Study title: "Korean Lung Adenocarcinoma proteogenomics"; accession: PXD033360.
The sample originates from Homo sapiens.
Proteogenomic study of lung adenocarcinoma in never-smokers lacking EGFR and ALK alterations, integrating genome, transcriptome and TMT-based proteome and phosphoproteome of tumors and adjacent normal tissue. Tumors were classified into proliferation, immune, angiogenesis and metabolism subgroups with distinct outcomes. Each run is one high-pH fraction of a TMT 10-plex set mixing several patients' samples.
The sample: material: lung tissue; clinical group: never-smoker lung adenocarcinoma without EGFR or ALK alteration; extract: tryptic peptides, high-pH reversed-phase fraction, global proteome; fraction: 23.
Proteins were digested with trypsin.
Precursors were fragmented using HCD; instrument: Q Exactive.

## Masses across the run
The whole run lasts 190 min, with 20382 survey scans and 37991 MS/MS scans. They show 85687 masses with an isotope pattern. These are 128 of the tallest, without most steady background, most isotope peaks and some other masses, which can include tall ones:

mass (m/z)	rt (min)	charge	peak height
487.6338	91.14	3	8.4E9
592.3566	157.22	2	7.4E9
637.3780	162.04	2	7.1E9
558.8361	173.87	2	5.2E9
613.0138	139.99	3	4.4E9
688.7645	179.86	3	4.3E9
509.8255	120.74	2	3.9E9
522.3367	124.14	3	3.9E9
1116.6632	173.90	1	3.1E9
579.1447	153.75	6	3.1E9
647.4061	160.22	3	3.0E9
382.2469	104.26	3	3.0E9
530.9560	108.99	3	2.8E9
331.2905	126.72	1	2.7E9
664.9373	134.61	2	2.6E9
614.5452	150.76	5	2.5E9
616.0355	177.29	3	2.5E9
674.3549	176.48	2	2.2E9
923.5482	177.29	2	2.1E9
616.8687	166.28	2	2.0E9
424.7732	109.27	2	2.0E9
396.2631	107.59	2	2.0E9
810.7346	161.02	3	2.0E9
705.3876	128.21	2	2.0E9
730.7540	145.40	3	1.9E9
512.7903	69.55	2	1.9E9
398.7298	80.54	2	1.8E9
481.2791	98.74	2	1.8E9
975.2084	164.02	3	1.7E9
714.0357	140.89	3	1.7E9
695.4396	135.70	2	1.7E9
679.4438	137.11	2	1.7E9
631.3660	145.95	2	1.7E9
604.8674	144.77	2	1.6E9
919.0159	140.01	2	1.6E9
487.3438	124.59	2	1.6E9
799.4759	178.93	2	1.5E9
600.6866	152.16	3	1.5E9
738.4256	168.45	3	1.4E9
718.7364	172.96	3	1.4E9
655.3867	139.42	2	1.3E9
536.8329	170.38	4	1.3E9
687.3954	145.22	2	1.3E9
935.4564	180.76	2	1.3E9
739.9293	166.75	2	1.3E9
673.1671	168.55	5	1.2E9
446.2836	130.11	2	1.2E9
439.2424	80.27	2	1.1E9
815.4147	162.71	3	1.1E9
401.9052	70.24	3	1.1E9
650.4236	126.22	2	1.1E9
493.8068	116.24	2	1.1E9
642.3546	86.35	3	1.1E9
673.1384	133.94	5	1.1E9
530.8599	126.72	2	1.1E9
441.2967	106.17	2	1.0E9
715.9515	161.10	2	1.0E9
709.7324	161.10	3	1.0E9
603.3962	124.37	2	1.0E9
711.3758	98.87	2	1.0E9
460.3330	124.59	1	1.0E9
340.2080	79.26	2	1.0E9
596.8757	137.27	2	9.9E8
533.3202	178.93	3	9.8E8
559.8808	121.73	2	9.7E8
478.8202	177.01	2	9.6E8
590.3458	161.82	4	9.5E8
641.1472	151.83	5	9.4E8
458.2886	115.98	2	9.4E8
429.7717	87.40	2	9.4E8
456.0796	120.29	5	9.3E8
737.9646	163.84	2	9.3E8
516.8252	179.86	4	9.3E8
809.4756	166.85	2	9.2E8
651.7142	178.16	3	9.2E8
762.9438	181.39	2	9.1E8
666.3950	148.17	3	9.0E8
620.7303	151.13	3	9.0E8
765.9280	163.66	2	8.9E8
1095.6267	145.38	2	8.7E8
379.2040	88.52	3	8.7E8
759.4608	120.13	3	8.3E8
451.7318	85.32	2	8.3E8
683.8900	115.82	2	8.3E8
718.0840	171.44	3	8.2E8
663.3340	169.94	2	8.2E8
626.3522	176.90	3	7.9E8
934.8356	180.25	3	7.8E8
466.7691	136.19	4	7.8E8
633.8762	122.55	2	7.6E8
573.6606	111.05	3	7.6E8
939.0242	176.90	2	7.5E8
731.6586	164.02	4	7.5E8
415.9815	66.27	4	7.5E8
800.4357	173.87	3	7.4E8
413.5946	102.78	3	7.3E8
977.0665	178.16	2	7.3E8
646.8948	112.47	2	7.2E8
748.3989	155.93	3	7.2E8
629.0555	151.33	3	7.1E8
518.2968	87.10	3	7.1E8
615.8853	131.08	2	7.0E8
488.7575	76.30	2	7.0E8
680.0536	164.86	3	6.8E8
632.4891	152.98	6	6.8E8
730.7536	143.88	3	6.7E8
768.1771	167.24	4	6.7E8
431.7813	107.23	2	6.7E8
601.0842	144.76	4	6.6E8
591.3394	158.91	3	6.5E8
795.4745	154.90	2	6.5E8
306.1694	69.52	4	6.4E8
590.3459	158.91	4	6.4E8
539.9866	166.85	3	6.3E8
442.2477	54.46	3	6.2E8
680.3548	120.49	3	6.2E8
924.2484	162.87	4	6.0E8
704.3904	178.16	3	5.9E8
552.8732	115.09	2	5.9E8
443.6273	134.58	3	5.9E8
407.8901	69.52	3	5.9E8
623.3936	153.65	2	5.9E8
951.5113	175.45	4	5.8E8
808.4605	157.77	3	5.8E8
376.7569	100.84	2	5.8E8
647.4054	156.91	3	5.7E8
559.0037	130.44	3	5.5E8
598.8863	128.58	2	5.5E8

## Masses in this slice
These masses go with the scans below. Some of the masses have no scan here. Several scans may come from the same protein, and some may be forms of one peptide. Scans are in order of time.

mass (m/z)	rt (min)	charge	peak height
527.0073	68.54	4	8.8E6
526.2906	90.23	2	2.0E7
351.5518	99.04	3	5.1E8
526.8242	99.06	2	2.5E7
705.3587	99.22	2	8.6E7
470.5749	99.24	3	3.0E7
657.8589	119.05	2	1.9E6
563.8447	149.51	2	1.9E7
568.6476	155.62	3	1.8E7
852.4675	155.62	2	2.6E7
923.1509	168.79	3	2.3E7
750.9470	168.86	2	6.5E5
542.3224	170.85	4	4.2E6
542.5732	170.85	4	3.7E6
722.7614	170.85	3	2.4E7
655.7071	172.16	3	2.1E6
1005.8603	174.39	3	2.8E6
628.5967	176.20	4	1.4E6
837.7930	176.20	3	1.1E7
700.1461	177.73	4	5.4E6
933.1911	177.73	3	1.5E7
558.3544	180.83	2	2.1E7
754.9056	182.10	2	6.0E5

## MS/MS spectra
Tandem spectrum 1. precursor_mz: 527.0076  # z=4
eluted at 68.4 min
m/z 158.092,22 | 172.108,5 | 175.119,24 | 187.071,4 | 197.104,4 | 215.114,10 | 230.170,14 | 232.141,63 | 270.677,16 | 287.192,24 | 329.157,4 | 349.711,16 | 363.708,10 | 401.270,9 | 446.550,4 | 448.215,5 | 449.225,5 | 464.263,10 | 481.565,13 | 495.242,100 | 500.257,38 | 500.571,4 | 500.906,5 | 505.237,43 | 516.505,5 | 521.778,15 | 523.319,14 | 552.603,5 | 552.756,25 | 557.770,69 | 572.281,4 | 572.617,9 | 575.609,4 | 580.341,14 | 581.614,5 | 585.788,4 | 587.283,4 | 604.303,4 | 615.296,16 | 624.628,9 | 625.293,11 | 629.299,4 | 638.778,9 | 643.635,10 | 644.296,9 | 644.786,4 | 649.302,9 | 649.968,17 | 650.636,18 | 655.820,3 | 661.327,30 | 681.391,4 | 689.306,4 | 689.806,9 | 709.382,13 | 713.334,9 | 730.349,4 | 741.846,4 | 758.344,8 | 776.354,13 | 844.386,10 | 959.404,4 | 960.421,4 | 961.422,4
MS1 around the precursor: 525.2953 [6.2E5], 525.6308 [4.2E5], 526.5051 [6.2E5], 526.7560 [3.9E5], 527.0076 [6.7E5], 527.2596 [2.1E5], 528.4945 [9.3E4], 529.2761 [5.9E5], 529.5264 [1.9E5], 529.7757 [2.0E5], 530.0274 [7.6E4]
Marked peaks:
y1: 175.119
y2: 232.141
y4: 448.215
y5: 505.237
y6: 604.303
y7: 661.327
y8: 776.354
y10(2+): 495.242
y11(2+): 552.756
y13(2+): 638.778
y14(2+): 689.306
b1: 287.192
b3(2+): 270.677
b5(2+): 363.708
b8(2+): 500.257
b9(2+): 557.770
b12(3+): 481.565
b13(3+): 500.571
b15(3+): 552.603
b16(3+): 581.614
b17(3+): 624.628
b18(3+): 643.635
y1-17: 158.092
y2-17: 215.114
y6-17: 587.283
y7-17: 644.296
y8-18: 758.344
b3-17: 523.319
b4-17: 580.341
b5-17: 709.382
b11-17(2+): 655.820
b12-17(2+): 713.334
b13-17(2+): 741.846
internal-GE: 187.071
internal-DGR: 329.157
cleaved tag: 230.170
b13(3+)+i: 500.906
y14(2+)+i: 689.806
Proposed sequence: [TMT6plex]-GPRGETGDDGRDGVGSEGR selected as M+2
How sure: 0.99
Protein: Collagen alpha-3(VI) chain (COL6A3, P12111)

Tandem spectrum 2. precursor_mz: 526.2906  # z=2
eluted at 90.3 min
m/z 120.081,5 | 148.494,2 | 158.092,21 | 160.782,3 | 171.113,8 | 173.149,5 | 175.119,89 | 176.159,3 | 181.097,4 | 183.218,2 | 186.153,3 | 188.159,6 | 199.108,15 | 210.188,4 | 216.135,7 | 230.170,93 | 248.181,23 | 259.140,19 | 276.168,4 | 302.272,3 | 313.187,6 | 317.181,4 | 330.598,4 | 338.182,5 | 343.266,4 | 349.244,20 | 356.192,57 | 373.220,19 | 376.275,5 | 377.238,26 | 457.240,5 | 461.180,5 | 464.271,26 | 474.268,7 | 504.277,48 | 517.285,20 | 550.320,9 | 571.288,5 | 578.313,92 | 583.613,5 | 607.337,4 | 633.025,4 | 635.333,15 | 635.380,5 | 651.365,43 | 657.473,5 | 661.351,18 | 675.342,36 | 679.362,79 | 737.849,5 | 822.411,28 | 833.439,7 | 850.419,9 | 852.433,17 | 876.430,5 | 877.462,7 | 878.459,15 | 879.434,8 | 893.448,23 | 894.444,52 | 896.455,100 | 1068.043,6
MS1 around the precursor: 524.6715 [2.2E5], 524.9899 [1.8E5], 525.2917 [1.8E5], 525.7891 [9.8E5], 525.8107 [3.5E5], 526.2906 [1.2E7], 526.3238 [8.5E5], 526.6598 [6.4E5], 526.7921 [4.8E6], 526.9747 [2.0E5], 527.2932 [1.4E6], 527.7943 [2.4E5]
Marked peaks:
y1: 175.119
y2: 276.168
y3: 373.220
y4: 474.268
y6: 675.342
b1: 377.238
b2: 464.271
b3: 578.313
b4: 679.362
b6: 877.462
y1-17: 158.092
y2-17: 259.140
y3-17: 356.192
y4-17: 457.240
y5-17: 571.288
b4-18: 661.351
a1: 349.244
a3: 550.320
a4: 651.365
precursor-18(2+): 517.285
internal-TP-28: 171.113
internal-TP-18: 181.097
internal-TP: 199.108
imm. F: 120.081
cleaved tag: 230.170
Proposed sequence: [TMT6plex]-FSNTPTR
How sure: 0.99
Protein: Collagen alpha-3(VI) chain (COL6A3, P12111)

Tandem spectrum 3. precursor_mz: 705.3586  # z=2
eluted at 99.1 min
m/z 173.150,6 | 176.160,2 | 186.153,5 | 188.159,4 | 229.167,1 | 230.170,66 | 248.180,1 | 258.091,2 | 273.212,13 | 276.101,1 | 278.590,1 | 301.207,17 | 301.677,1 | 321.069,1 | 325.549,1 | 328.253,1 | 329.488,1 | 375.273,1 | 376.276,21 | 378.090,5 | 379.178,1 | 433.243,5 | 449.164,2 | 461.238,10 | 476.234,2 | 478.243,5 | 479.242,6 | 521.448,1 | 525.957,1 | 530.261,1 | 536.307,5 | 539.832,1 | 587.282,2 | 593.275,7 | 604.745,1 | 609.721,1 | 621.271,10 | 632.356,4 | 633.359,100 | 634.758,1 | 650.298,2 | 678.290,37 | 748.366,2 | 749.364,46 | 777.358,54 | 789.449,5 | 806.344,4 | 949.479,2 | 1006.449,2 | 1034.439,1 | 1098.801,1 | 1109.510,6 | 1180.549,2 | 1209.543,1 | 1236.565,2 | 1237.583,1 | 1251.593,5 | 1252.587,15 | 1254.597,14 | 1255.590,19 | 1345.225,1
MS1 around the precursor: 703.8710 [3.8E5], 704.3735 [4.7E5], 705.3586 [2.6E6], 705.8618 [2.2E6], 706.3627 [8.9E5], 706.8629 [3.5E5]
Marked peaks:
y1: 376.276
y2: 536.307
y3: 633.359
y5: 789.449
y6: 949.479
y7: 1109.510
b1: 301.207
b2: 461.238
b3: 621.271
b4: 678.290
b5: 777.358
b7: 1034.439
a1: 273.212
a2: 433.243
a3: 593.275
a4: 650.298
a5: 749.364
a7: 1006.449
internal-PC[Carbamidomethyl]: 258.091
internal-C[Carbamidomethyl]C[Carbamidomethyl]: 321.069
internal-C[Carbamidomethyl]C[Carbamidomethyl]G: 378.090
cleaved tag: 230.170
Proposed sequence: [TMT6plex]-AC[Carbamidomethyl]C[Carbamidomethyl]GVPC[Carbamidomethyl]K[TMT6plex]
How sure: 0.99
Protein: Collagen alpha-3(VI) chain (COL6A3, P12111)

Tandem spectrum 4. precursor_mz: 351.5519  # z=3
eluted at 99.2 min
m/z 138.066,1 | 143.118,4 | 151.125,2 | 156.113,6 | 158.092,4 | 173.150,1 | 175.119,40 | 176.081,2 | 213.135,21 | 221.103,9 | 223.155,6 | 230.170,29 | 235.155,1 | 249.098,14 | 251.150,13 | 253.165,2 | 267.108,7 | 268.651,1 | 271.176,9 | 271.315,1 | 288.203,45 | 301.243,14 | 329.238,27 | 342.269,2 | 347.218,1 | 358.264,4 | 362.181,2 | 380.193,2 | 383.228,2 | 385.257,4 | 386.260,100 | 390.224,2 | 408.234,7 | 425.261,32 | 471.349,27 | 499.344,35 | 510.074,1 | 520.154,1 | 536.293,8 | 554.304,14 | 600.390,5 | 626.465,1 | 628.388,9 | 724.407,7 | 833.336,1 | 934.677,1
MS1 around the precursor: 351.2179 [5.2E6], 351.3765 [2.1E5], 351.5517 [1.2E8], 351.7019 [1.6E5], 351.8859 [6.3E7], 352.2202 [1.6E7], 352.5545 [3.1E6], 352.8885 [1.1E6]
Marked peaks:
y1: 175.119
y2: 288.203
y3: 425.261
y3(2+): 213.135
y4: 554.304
y6: 724.407
b1: 329.238
b2: 386.260
b3: 499.344
b4: 628.388
b5(2+): 383.228
y1-17: 158.092
y2-17: 271.176
y3-17: 408.234
y4-18: 536.293
y4-18(2+): 268.651
a1: 301.243
a2: 358.264
a3: 471.349
a4: 600.390
internal-HL-28: 223.155
internal-EH-18: 249.098
internal-HL: 251.150
internal-EH: 267.108
internal-LEH-18: 362.181
internal-LEH: 380.193
cleaved tag: 230.170
Proposed sequence: [TMT6plex]-VGLEHLR
How sure: 0.99
Protein: Collagen alpha-3(VI) chain (COL6A3, P12111)

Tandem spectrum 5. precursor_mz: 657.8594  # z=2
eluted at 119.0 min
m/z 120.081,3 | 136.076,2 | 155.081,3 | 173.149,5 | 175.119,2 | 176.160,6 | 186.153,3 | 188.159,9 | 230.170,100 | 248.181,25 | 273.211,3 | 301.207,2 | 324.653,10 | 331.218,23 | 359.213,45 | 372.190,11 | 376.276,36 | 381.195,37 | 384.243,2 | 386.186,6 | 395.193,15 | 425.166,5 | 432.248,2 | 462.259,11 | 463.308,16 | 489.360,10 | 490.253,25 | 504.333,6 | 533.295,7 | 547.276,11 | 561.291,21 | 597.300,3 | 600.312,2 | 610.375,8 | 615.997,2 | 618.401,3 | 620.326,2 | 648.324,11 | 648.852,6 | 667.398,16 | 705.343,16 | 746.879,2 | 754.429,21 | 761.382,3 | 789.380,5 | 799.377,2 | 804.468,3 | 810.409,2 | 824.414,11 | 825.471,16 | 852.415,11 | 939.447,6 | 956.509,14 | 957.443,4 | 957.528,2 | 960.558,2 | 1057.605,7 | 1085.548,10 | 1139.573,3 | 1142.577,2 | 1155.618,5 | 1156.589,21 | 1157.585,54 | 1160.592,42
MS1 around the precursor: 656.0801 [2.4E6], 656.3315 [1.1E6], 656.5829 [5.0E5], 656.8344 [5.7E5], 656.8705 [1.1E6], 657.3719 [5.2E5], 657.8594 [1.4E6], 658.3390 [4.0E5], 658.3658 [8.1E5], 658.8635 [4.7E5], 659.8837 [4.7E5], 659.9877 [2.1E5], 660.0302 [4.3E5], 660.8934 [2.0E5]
Marked peaks:
y1: 376.276
y2: 463.308
y3: 610.375
y4: 667.398
y5: 754.429
y6: 825.471
y7: 956.509
b1: 359.213
b2: 490.253
b3: 561.291
b4: 648.324
b5: 705.343
b6: 852.415
b7: 939.447
a1: 331.218
a2: 462.259
a3: 533.295
a4: 620.326
a6: 824.414
precursor-18(2+): 648.852
imm. F: 120.081
cleaved tag: 230.170
Proposed sequence: [TMT6plex]-EMASGFSK[TMT6plex]
How sure: 0.99
Protein: Membrane-bound acylglycerophosphatidylinositol O-acyltransferase MBOAT7 (MBOAT7, Q96N66)

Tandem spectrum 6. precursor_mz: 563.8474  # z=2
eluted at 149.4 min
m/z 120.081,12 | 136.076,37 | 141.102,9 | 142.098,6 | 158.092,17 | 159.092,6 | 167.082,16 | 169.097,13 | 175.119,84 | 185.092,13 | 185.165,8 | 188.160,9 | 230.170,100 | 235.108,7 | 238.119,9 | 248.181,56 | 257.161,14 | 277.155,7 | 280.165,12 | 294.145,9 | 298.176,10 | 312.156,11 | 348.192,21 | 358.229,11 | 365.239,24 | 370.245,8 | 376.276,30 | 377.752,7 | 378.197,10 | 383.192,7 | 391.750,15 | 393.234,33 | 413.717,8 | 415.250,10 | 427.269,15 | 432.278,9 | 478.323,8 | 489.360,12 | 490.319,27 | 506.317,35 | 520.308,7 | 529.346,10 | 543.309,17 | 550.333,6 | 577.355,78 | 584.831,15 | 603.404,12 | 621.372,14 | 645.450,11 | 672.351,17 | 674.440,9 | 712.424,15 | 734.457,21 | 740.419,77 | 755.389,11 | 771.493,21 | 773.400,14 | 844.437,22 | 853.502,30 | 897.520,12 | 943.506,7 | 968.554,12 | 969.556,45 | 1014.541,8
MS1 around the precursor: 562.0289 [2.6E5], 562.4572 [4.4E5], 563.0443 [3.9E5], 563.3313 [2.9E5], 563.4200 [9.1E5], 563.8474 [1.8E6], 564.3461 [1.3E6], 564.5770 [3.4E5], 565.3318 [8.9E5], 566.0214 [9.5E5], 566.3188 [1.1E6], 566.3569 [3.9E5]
Marked peaks:
y1: 175.119
y4: 550.333
y5: 621.372
y6: 734.457
b1: 393.234
b2: 506.317
b3: 577.355
b4: 740.419
b5: 853.502
y1-17: 158.092
y2-17: 257.161
y3-17: 370.245
a1: 365.239
a2: 478.323
a4: 712.424
internal-IAY: 348.192
imm. Y: 136.076
cleaved tag: 230.170
Proposed sequence: [TMT6plex]-YIAYLVR
How sure: 0.99
Protein: Collagen alpha-3(VI) chain (COL6A3, P12111)

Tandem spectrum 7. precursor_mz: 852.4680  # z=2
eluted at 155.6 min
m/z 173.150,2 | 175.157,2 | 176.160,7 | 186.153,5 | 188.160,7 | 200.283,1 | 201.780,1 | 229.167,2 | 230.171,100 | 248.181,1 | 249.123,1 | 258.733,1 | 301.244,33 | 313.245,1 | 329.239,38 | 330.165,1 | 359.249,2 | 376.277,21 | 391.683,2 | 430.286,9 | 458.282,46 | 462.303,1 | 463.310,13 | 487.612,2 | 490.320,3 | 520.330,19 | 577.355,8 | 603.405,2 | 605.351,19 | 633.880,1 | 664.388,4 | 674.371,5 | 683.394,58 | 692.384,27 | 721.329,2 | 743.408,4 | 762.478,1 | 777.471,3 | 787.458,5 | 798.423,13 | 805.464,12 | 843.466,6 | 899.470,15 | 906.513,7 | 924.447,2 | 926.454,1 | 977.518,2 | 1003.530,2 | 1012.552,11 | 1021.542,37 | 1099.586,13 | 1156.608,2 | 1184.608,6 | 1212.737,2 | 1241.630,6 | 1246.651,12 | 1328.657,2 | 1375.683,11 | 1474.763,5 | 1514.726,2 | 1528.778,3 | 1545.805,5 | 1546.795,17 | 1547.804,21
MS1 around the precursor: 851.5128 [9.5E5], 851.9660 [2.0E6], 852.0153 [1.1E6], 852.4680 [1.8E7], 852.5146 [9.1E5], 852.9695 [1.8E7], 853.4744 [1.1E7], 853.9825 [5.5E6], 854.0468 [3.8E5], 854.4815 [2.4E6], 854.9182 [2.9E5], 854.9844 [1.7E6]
Marked peaks:
y1: 376.277
y2: 463.310
y3: 520.330
y4: 683.394
y5: 798.423
y6: 899.470
y7: 1012.552
y8: 1099.586
y9: 1246.651
b1: 329.239
b2: 458.282
b3: 605.351
b4: 692.384
b5: 805.464
b6: 906.513
b7: 1021.542
b8: 1184.608
b9: 1241.630
b10: 1328.657
y1-17: 359.249
b4-18: 674.371
b5-18: 787.458
b7-18: 1003.530
a1: 301.244
a2: 430.286
a3: 577.355
a4: 664.388
a5: 777.471
a8: 1156.608
precursor-18(2+): 843.466
internal-LTD: 330.165
cleaved tag: 230.171
Proposed sequence: [TMT6plex]-VEFSLTDYGSK[TMT6plex]
How sure: 0.99
Protein: Collagen alpha-3(VI) chain (COL6A3, P12111)

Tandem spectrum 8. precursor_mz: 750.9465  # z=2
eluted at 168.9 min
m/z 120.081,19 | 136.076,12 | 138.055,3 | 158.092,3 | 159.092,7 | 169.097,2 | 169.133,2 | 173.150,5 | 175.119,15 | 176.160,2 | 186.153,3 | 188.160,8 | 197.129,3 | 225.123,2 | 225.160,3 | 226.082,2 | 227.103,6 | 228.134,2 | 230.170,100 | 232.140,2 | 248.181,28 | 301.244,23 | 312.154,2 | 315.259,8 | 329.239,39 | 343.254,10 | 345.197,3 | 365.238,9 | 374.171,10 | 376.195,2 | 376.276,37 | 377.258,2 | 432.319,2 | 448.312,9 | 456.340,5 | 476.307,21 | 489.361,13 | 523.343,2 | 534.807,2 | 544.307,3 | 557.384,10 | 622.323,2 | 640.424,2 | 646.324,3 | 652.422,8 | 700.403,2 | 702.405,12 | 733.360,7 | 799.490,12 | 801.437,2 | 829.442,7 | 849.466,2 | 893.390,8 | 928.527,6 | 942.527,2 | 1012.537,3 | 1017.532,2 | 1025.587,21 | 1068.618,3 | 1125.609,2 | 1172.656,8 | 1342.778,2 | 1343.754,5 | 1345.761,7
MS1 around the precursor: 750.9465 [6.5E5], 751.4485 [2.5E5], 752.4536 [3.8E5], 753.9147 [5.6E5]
Marked peaks:
y1: 376.276
y2: 489.361
y3: 652.422
y4: 799.490
y5: 928.527
y6: 1025.587
y7: 1172.656
b1: 329.239
b2: 476.307
b4: 702.405
b5: 849.466
b6: 1012.537
b7: 1125.609
a1: 301.244
a2: 448.312
internal-PE: 227.103
internal-FPE: 374.171
imm. F: 120.081
imm. Y: 136.076
cleaved tag: 230.170
Proposed sequence: [TMT6plex]-VFPEFYLK[TMT6plex]
How sure: 0.99
Protein: Collagen alpha-3(VI) chain (COL6A3, P12111)

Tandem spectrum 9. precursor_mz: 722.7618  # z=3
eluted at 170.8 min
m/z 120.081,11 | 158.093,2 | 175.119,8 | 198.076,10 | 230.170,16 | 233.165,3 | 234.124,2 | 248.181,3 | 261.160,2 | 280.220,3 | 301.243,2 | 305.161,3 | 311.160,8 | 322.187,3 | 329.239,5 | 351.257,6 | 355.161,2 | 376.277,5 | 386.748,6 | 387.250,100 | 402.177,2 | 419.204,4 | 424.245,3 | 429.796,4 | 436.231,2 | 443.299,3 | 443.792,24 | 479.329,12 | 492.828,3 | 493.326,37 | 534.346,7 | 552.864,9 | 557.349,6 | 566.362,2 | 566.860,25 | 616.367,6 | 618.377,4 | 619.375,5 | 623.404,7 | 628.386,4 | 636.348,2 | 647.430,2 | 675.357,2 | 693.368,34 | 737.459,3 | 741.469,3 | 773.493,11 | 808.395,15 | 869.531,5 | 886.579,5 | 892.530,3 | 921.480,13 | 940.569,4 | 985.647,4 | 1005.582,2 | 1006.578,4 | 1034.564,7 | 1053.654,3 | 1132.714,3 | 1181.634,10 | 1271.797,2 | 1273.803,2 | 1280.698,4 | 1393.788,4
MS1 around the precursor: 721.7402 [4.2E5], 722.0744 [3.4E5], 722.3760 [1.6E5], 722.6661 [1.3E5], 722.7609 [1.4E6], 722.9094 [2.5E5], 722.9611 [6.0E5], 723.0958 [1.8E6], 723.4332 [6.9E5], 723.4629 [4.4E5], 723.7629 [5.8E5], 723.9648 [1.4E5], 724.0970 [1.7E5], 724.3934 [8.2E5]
Marked peaks:
y1: 175.119
y2: 322.187
y3: 436.231
y5: 636.348
y6: 693.368
y7: 808.395
y8: 921.480
y9: 1034.564
y10: 1181.634
y11: 1280.698
y12: 1393.788
b3: 773.493
b3(2+): 387.250
b4: 886.579
b4(2+): 443.792
b5: 985.647
b5(2+): 493.326
b6: 1132.714
b6(2+): 566.860
b7(2+): 623.404
b9(2+): 737.459
y1-17: 158.093
y2-17: 305.161
y3-17: 419.204
y6-18: 675.357
internal-FL-28: 233.165
internal-FL: 261.160
imm. F: 120.081
cleaved tag: 230.170
Proposed sequence: [TMT6plex]-K[TMT6plex]ADIVFLLDGSINFR
How sure: 0.99
Protein: Collagen alpha-3(VI) chain (COL6A3, P12111)

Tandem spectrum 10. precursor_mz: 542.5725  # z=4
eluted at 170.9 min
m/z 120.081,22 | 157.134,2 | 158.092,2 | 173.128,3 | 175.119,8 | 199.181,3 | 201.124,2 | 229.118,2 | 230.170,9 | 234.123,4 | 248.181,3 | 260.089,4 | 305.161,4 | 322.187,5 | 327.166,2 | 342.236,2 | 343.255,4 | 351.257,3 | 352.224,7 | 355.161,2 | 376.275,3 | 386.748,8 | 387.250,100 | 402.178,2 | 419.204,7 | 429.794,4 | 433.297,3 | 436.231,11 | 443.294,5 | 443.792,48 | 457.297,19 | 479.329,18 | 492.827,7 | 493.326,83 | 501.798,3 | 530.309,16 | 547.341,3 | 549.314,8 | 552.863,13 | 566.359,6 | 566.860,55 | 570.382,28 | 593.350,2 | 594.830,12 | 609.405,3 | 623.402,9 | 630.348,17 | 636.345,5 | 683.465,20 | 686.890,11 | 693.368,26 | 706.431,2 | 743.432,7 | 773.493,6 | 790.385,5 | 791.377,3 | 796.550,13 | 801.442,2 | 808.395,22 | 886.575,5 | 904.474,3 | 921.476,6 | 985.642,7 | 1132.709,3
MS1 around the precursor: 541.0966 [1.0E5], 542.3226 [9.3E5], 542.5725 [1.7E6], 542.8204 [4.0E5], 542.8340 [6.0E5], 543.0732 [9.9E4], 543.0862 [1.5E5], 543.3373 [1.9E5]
Marked peaks:
y1: 175.119
y2: 322.187
y3: 436.231
y4: 549.314
y5: 636.345
y6: 693.368
y7: 808.395
y8: 921.476
b3: 773.493
b3(2+): 387.250
b4: 886.575
b4(2+): 443.792
b5: 985.642
b5(2+): 493.326
b6: 1132.709
b6(2+): 566.860
b7(2+): 623.402
y1-17: 158.092
y2-17: 305.161
y3-17: 419.204
y7-18: 790.385
internal-SI-28: 173.128
internal-SI: 201.124
internal-DI: 229.118
internal-DGS: 260.089
imm. F: 120.081
cleaved tag: 230.170
Proposed sequence: [TMT6plex]-K[TMT6plex]ADIVFLLDGSINFR selected as M+1
How sure: 0.99
Protein: Collagen alpha-3(VI) chain (COL6A3, P12111)

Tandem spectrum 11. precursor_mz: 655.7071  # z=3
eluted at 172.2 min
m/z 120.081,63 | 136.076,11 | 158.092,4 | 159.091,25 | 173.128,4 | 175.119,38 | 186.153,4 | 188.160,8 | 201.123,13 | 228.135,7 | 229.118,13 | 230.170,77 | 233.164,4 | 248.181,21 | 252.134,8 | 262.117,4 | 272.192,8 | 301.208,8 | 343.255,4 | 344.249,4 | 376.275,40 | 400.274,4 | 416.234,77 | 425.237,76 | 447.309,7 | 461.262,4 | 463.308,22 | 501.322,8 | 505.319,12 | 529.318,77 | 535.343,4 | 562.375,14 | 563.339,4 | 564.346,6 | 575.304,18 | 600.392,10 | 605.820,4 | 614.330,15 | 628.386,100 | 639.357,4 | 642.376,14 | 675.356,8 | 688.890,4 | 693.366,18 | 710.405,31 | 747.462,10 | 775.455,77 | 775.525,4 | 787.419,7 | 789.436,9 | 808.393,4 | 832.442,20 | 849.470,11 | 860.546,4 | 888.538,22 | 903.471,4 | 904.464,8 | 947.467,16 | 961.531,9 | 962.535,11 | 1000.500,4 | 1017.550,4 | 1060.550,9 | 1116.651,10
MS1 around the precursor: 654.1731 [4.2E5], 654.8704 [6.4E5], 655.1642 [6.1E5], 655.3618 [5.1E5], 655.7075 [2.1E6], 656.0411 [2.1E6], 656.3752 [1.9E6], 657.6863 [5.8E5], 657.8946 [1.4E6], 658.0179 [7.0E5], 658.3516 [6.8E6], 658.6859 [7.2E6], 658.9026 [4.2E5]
Marked peaks:
y1: 175.119
y7: 849.470
y7(2+): 425.237
b1: 301.208
b2: 416.234
b3: 529.318
b4: 628.386
b5: 775.455
b6: 888.538
b8: 1116.651
y1-17: 158.092
y3-17: 461.262
y4-17: 575.304
y7-17: 832.442
y8-17: 947.467
y9-17: 1060.550
a3: 501.322
a4: 600.392
a5: 747.462
a6: 860.546
internal-SI-28: 173.128
internal-SI: 201.123
internal-IN: 228.135
internal-DI: 229.118
internal-NF: 262.117
imm. F: 120.081
cleaved tag: 230.170
Proposed sequence: [TMT6plex]-ADIVFLLDGSINFRR
How sure: 0.99
Protein: Collagen alpha-3(VI) chain (COL6A3, P12111)

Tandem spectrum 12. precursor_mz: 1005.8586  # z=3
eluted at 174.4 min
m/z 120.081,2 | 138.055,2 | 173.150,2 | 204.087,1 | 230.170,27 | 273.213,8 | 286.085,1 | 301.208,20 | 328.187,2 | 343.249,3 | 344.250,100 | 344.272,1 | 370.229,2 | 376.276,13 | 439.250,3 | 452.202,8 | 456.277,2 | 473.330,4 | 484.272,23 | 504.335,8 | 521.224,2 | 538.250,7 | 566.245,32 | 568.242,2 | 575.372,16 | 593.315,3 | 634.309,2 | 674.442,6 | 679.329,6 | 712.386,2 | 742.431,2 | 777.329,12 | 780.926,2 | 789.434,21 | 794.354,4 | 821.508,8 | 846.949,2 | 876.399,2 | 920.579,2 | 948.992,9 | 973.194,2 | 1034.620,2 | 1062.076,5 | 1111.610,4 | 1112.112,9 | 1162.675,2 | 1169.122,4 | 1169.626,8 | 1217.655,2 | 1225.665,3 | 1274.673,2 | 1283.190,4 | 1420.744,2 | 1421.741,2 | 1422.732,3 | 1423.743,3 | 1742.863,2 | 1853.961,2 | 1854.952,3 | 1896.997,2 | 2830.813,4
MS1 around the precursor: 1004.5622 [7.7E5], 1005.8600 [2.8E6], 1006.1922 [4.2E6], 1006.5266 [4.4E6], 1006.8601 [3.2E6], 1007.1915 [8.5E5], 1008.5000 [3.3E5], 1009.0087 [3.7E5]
Marked peaks:
y1: 376.276
y2: 504.335
y3: 575.372
y4: 674.442
y5: 821.508
y6: 920.579
y7: 1034.620
y8: 1162.675
y12(2+): 789.434
y13(2+): 846.949
y15(2+): 948.992
y17(2+): 1062.076
y18(2+): 1111.610
y19(2+): 1169.122
y20(2+): 1225.665
b1: 301.208
b2: 452.202
b3: 566.245
b4: 679.329
b5: 794.354
y12-17(2+): 780.926
b5-17: 777.329
b6-17: 876.399
a1: 273.213
a3: 538.250
internal-LDV: 328.187
imm. F: 120.081
cleaved tag: 230.170
y18(2+)+i: 1112.112
y19(2+)+i: 1169.626
Proposed sequence: [TMT6plex]-AC[Trioxidation]NLDVILGFDGSRDQNVFVAQK[TMT6plex]
How sure: 0.90
Protein: Collagen alpha-3(VI) chain (COL6A3, P12111)

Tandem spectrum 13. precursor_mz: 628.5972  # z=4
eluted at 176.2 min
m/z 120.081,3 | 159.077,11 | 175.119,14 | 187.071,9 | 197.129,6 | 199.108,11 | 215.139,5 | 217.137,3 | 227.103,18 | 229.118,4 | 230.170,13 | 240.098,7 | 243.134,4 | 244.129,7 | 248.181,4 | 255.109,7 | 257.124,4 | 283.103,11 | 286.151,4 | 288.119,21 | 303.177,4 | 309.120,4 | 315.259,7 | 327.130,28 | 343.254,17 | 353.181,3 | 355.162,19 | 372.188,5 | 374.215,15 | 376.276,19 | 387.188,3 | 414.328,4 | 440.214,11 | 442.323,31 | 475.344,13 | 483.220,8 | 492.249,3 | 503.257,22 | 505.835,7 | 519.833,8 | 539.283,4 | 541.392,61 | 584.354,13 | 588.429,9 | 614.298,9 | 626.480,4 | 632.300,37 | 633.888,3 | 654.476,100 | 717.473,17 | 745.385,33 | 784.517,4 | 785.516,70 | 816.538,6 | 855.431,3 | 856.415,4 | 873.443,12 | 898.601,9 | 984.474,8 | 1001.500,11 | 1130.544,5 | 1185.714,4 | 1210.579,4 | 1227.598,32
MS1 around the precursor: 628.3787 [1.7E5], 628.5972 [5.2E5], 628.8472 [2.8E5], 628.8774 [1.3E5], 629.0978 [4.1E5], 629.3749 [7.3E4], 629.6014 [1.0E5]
Marked peaks:
y1: 175.119
y2: 303.177
y3: 374.215
y4: 503.257
y5: 632.300
y6: 745.385
y7: 873.443
y8: 1001.500
y9: 1130.544
y10: 1227.598
y10(2+): 614.298
b1: 343.254
b2: 442.323
b3: 541.392
b4: 654.476
b5: 785.516
b6: 898.601
b9: 1185.714
y2-17: 286.151
y7-18: 855.431
y7-17: 856.415
y8-17: 984.474
y8-18(2+): 492.249
y10-17: 1210.579
a1: 315.259
a2: 414.328
a4: 626.480
internal-TG: 159.077
internal-GE: 187.071
internal-VP: 197.129
internal-PE-28: 199.108
internal-LT: 215.139
internal-PE: 227.103
internal-EV: 229.118
internal-LE: 243.134
internal-QQ: 257.124
internal-TGE: 288.119
internal-PEQ: 355.162
internal-TGEV: 387.188
internal-PEQQ: 483.220
cleaved tag: 230.170
Proposed sequence: [TMT6plex]-IVVLMLTGEVPEQQLEEAQR
How sure: 0.99
Protein: Collagen alpha-3(VI) chain (COL6A3, P12111)

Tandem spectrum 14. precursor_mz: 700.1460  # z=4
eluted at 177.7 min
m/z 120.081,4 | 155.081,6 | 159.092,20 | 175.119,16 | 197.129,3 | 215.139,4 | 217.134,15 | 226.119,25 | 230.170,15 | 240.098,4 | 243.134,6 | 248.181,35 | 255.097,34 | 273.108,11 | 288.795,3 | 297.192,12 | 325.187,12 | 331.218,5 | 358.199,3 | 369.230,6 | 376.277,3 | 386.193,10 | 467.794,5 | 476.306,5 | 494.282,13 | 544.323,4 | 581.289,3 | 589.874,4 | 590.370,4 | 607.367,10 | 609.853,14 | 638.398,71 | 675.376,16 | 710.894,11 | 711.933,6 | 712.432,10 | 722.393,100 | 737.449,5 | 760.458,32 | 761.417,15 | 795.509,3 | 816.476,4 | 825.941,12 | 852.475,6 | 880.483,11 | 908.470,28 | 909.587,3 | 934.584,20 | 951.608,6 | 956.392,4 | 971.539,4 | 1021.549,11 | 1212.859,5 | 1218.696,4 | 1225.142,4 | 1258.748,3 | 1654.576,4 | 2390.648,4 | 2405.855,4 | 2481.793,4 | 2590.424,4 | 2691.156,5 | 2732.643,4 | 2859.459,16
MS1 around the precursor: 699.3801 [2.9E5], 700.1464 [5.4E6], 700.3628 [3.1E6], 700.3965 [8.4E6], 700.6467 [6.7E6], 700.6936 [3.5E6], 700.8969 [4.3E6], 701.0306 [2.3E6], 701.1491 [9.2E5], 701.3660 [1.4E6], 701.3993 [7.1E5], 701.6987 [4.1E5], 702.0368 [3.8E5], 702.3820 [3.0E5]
Marked peaks:
y1: 175.119
y8: 951.608
y8(2+): 476.306
y11(2+): 589.874
y12(2+): 638.398
y13(2+): 711.933
y14(2+): 760.458
b1: 331.218
b2: 494.282
b3: 607.367
b4: 722.393
b5: 908.470
b6: 1021.549
y8-17: 934.584
y8-17(2+): 467.794
internal-PG: 155.081
internal-VP: 197.129
internal-LE-28: 215.139
internal-QP: 226.119
internal-LE: 243.134
internal-PGAV: 325.187
imm. F: 120.081
imm. W: 159.092
cleaved tag: 230.170
y11(2+)+i: 590.370
Proposed sequence: [TMT6plex]-TYLDWLEQPFPGAVPSLRPLLR
How sure: 0.99
Protein: Membrane-bound acylglycerophosphatidylinositol O-acyltransferase MBOAT7 (MBOAT7, Q96N66)

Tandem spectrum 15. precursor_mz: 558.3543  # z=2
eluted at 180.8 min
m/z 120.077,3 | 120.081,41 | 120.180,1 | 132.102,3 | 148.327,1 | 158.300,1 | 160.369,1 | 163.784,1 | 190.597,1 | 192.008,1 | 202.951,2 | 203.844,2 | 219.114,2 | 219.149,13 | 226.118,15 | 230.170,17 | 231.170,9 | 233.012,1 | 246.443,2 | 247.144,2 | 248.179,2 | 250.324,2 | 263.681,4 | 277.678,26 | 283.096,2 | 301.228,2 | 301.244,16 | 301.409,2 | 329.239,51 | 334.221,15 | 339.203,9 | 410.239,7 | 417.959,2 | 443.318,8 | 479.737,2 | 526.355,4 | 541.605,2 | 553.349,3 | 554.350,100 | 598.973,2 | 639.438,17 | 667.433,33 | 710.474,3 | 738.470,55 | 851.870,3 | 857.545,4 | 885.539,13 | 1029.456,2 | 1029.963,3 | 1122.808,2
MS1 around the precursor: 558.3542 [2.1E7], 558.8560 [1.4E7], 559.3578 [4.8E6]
Marked peaks:
y1: 132.102
y2: 231.170
b1: 329.239
b3: 554.350
b4: 667.433
b5: 738.470
b6: 885.539
a1: 301.244
a3: 526.355
a4: 639.438
a5: 710.474
a6: 857.545
internal-AF: 219.114
internal-FV-28: 219.149
internal-PQ: 226.118
internal-FV: 247.144
internal-PQI: 339.203
internal-PQIA: 410.239
imm. F: 120.081
cleaved tag: 230.170
Proposed sequence: [TMT6plex]-VPQIAFVI
How sure: 0.99
Protein: Collagen alpha-3(VI) chain (COL6A3, P12111)

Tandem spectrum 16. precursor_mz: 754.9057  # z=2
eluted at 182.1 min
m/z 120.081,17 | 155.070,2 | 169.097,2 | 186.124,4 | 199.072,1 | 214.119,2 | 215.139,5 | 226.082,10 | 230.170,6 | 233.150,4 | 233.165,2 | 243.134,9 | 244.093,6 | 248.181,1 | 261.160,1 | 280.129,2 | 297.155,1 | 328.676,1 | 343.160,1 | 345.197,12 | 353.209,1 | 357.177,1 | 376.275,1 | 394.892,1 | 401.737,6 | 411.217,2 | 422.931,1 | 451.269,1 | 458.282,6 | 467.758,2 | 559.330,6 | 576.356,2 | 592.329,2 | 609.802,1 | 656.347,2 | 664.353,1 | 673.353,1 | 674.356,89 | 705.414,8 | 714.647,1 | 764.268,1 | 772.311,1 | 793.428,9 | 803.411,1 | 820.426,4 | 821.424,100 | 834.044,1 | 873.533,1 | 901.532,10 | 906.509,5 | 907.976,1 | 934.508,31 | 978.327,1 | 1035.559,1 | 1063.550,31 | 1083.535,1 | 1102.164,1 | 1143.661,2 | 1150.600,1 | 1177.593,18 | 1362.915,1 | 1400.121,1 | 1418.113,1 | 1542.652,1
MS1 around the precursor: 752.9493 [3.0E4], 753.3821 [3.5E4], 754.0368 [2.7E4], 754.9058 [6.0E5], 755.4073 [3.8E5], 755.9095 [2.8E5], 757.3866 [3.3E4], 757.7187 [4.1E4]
Marked peaks:
y2: 233.150
b1: 345.197
b2: 458.282
b3: 559.330
b4: 674.356
b5: 821.424
b6: 934.508
b7: 1063.550
b8: 1177.593
y2-18: 215.139
b4-18: 656.347
b5-18: 803.411
a5: 793.428
a6: 906.509
a7: 1035.559
internal-NV-28: 186.124
internal-NV: 214.119
internal-EN-18: 226.082
internal-FL-28: 233.165
internal-LE: 243.134
internal-EN: 244.093
internal-FL: 261.160
internal-ENV: 343.160
internal-LEN: 357.177
imm. F: 120.081
cleaved tag: 230.170
Proposed sequence: [TMT6plex]-DLTDFLENVLT
How sure: 0.99
Protein: Collagen alpha-3(VI) chain (COL6A3, P12111)

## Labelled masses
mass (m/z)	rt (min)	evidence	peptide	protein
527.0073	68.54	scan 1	[TMT6plex]-GPRGETGDDGRDGVGSEGR selected as M+2	COL6A3
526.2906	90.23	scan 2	[TMT6plex]-FSNTPTR	COL6A3
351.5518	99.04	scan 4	[TMT6plex]-VGLEHLR	COL6A3
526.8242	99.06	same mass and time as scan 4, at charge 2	[TMT6plex]-VGLEHLR	COL6A3
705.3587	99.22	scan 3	[TMT6plex]-AC[Carbamidomethyl]C[Carbamidomethyl]GVPC[Carbamidomethyl]K[TMT6plex]	COL6A3
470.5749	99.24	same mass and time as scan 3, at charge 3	[TMT6plex]-AC[Carbamidomethyl]C[Carbamidomethyl]GVPC[Carbamidomethyl]K[TMT6plex]	COL6A3
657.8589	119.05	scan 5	[TMT6plex]-EMASGFSK[TMT6plex]	MBOAT7
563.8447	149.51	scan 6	[TMT6plex]-YIAYLVR	COL6A3
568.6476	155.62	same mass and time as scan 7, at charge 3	[TMT6plex]-VEFSLTDYGSK[TMT6plex]	COL6A3
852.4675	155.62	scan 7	[TMT6plex]-VEFSLTDYGSK[TMT6plex]	COL6A3
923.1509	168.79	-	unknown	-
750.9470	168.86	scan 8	[TMT6plex]-VFPEFYLK[TMT6plex]	COL6A3
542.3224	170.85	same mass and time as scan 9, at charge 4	[TMT6plex]-K[TMT6plex]ADIVFLLDGSINFR	COL6A3
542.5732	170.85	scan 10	[TMT6plex]-K[TMT6plex]ADIVFLLDGSINFR selected as M+1	COL6A3
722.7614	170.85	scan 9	[TMT6plex]-K[TMT6plex]ADIVFLLDGSINFR	COL6A3
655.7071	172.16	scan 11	[TMT6plex]-ADIVFLLDGSINFRR	COL6A3
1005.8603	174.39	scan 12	[TMT6plex]-AC[Trioxidation]NLDVILGFDGSRDQNVFVAQK[TMT6plex]	COL6A3
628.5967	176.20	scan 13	[TMT6plex]-IVVLMLTGEVPEQQLEEAQR	COL6A3
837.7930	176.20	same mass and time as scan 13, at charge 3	[TMT6plex]-IVVLMLTGEVPEQQLEEAQR	COL6A3
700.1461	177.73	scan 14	[TMT6plex]-TYLDWLEQPFPGAVPSLRPLLR	MBOAT7
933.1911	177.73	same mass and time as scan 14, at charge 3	[TMT6plex]-TYLDWLEQPFPGAVPSLRPLLR	MBOAT7
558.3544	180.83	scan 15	[TMT6plex]-VPQIAFVI	COL6A3
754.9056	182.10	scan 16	[TMT6plex]-DLTDFLENVLT	COL6A3

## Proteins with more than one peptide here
- Scans 1, 2, 3, 4, 6, 7, 8, 9, 10, 11, 12, 13, 15 and 16: 13 peptides of Collagen alpha-3(VI) chain (COL6A3, P12111). These scans cover residues 1484-1491, 1637-1652, 1721-1727, 1743-1750, 1834-1856, 2028-2035, 2288-2306, 2515-2521, 2573-2583, 2641-2647, 2685-2695 and 2738-2757 of its 3177 residues.
- Scans 5 and 14: 2 peptides of Membrane-bound acylglycerophosphatidylinositol O-acyltransferase MBOAT7 (MBOAT7, Q96N66). These scans cover residues 129-136 and 172-193 of its 472 residues.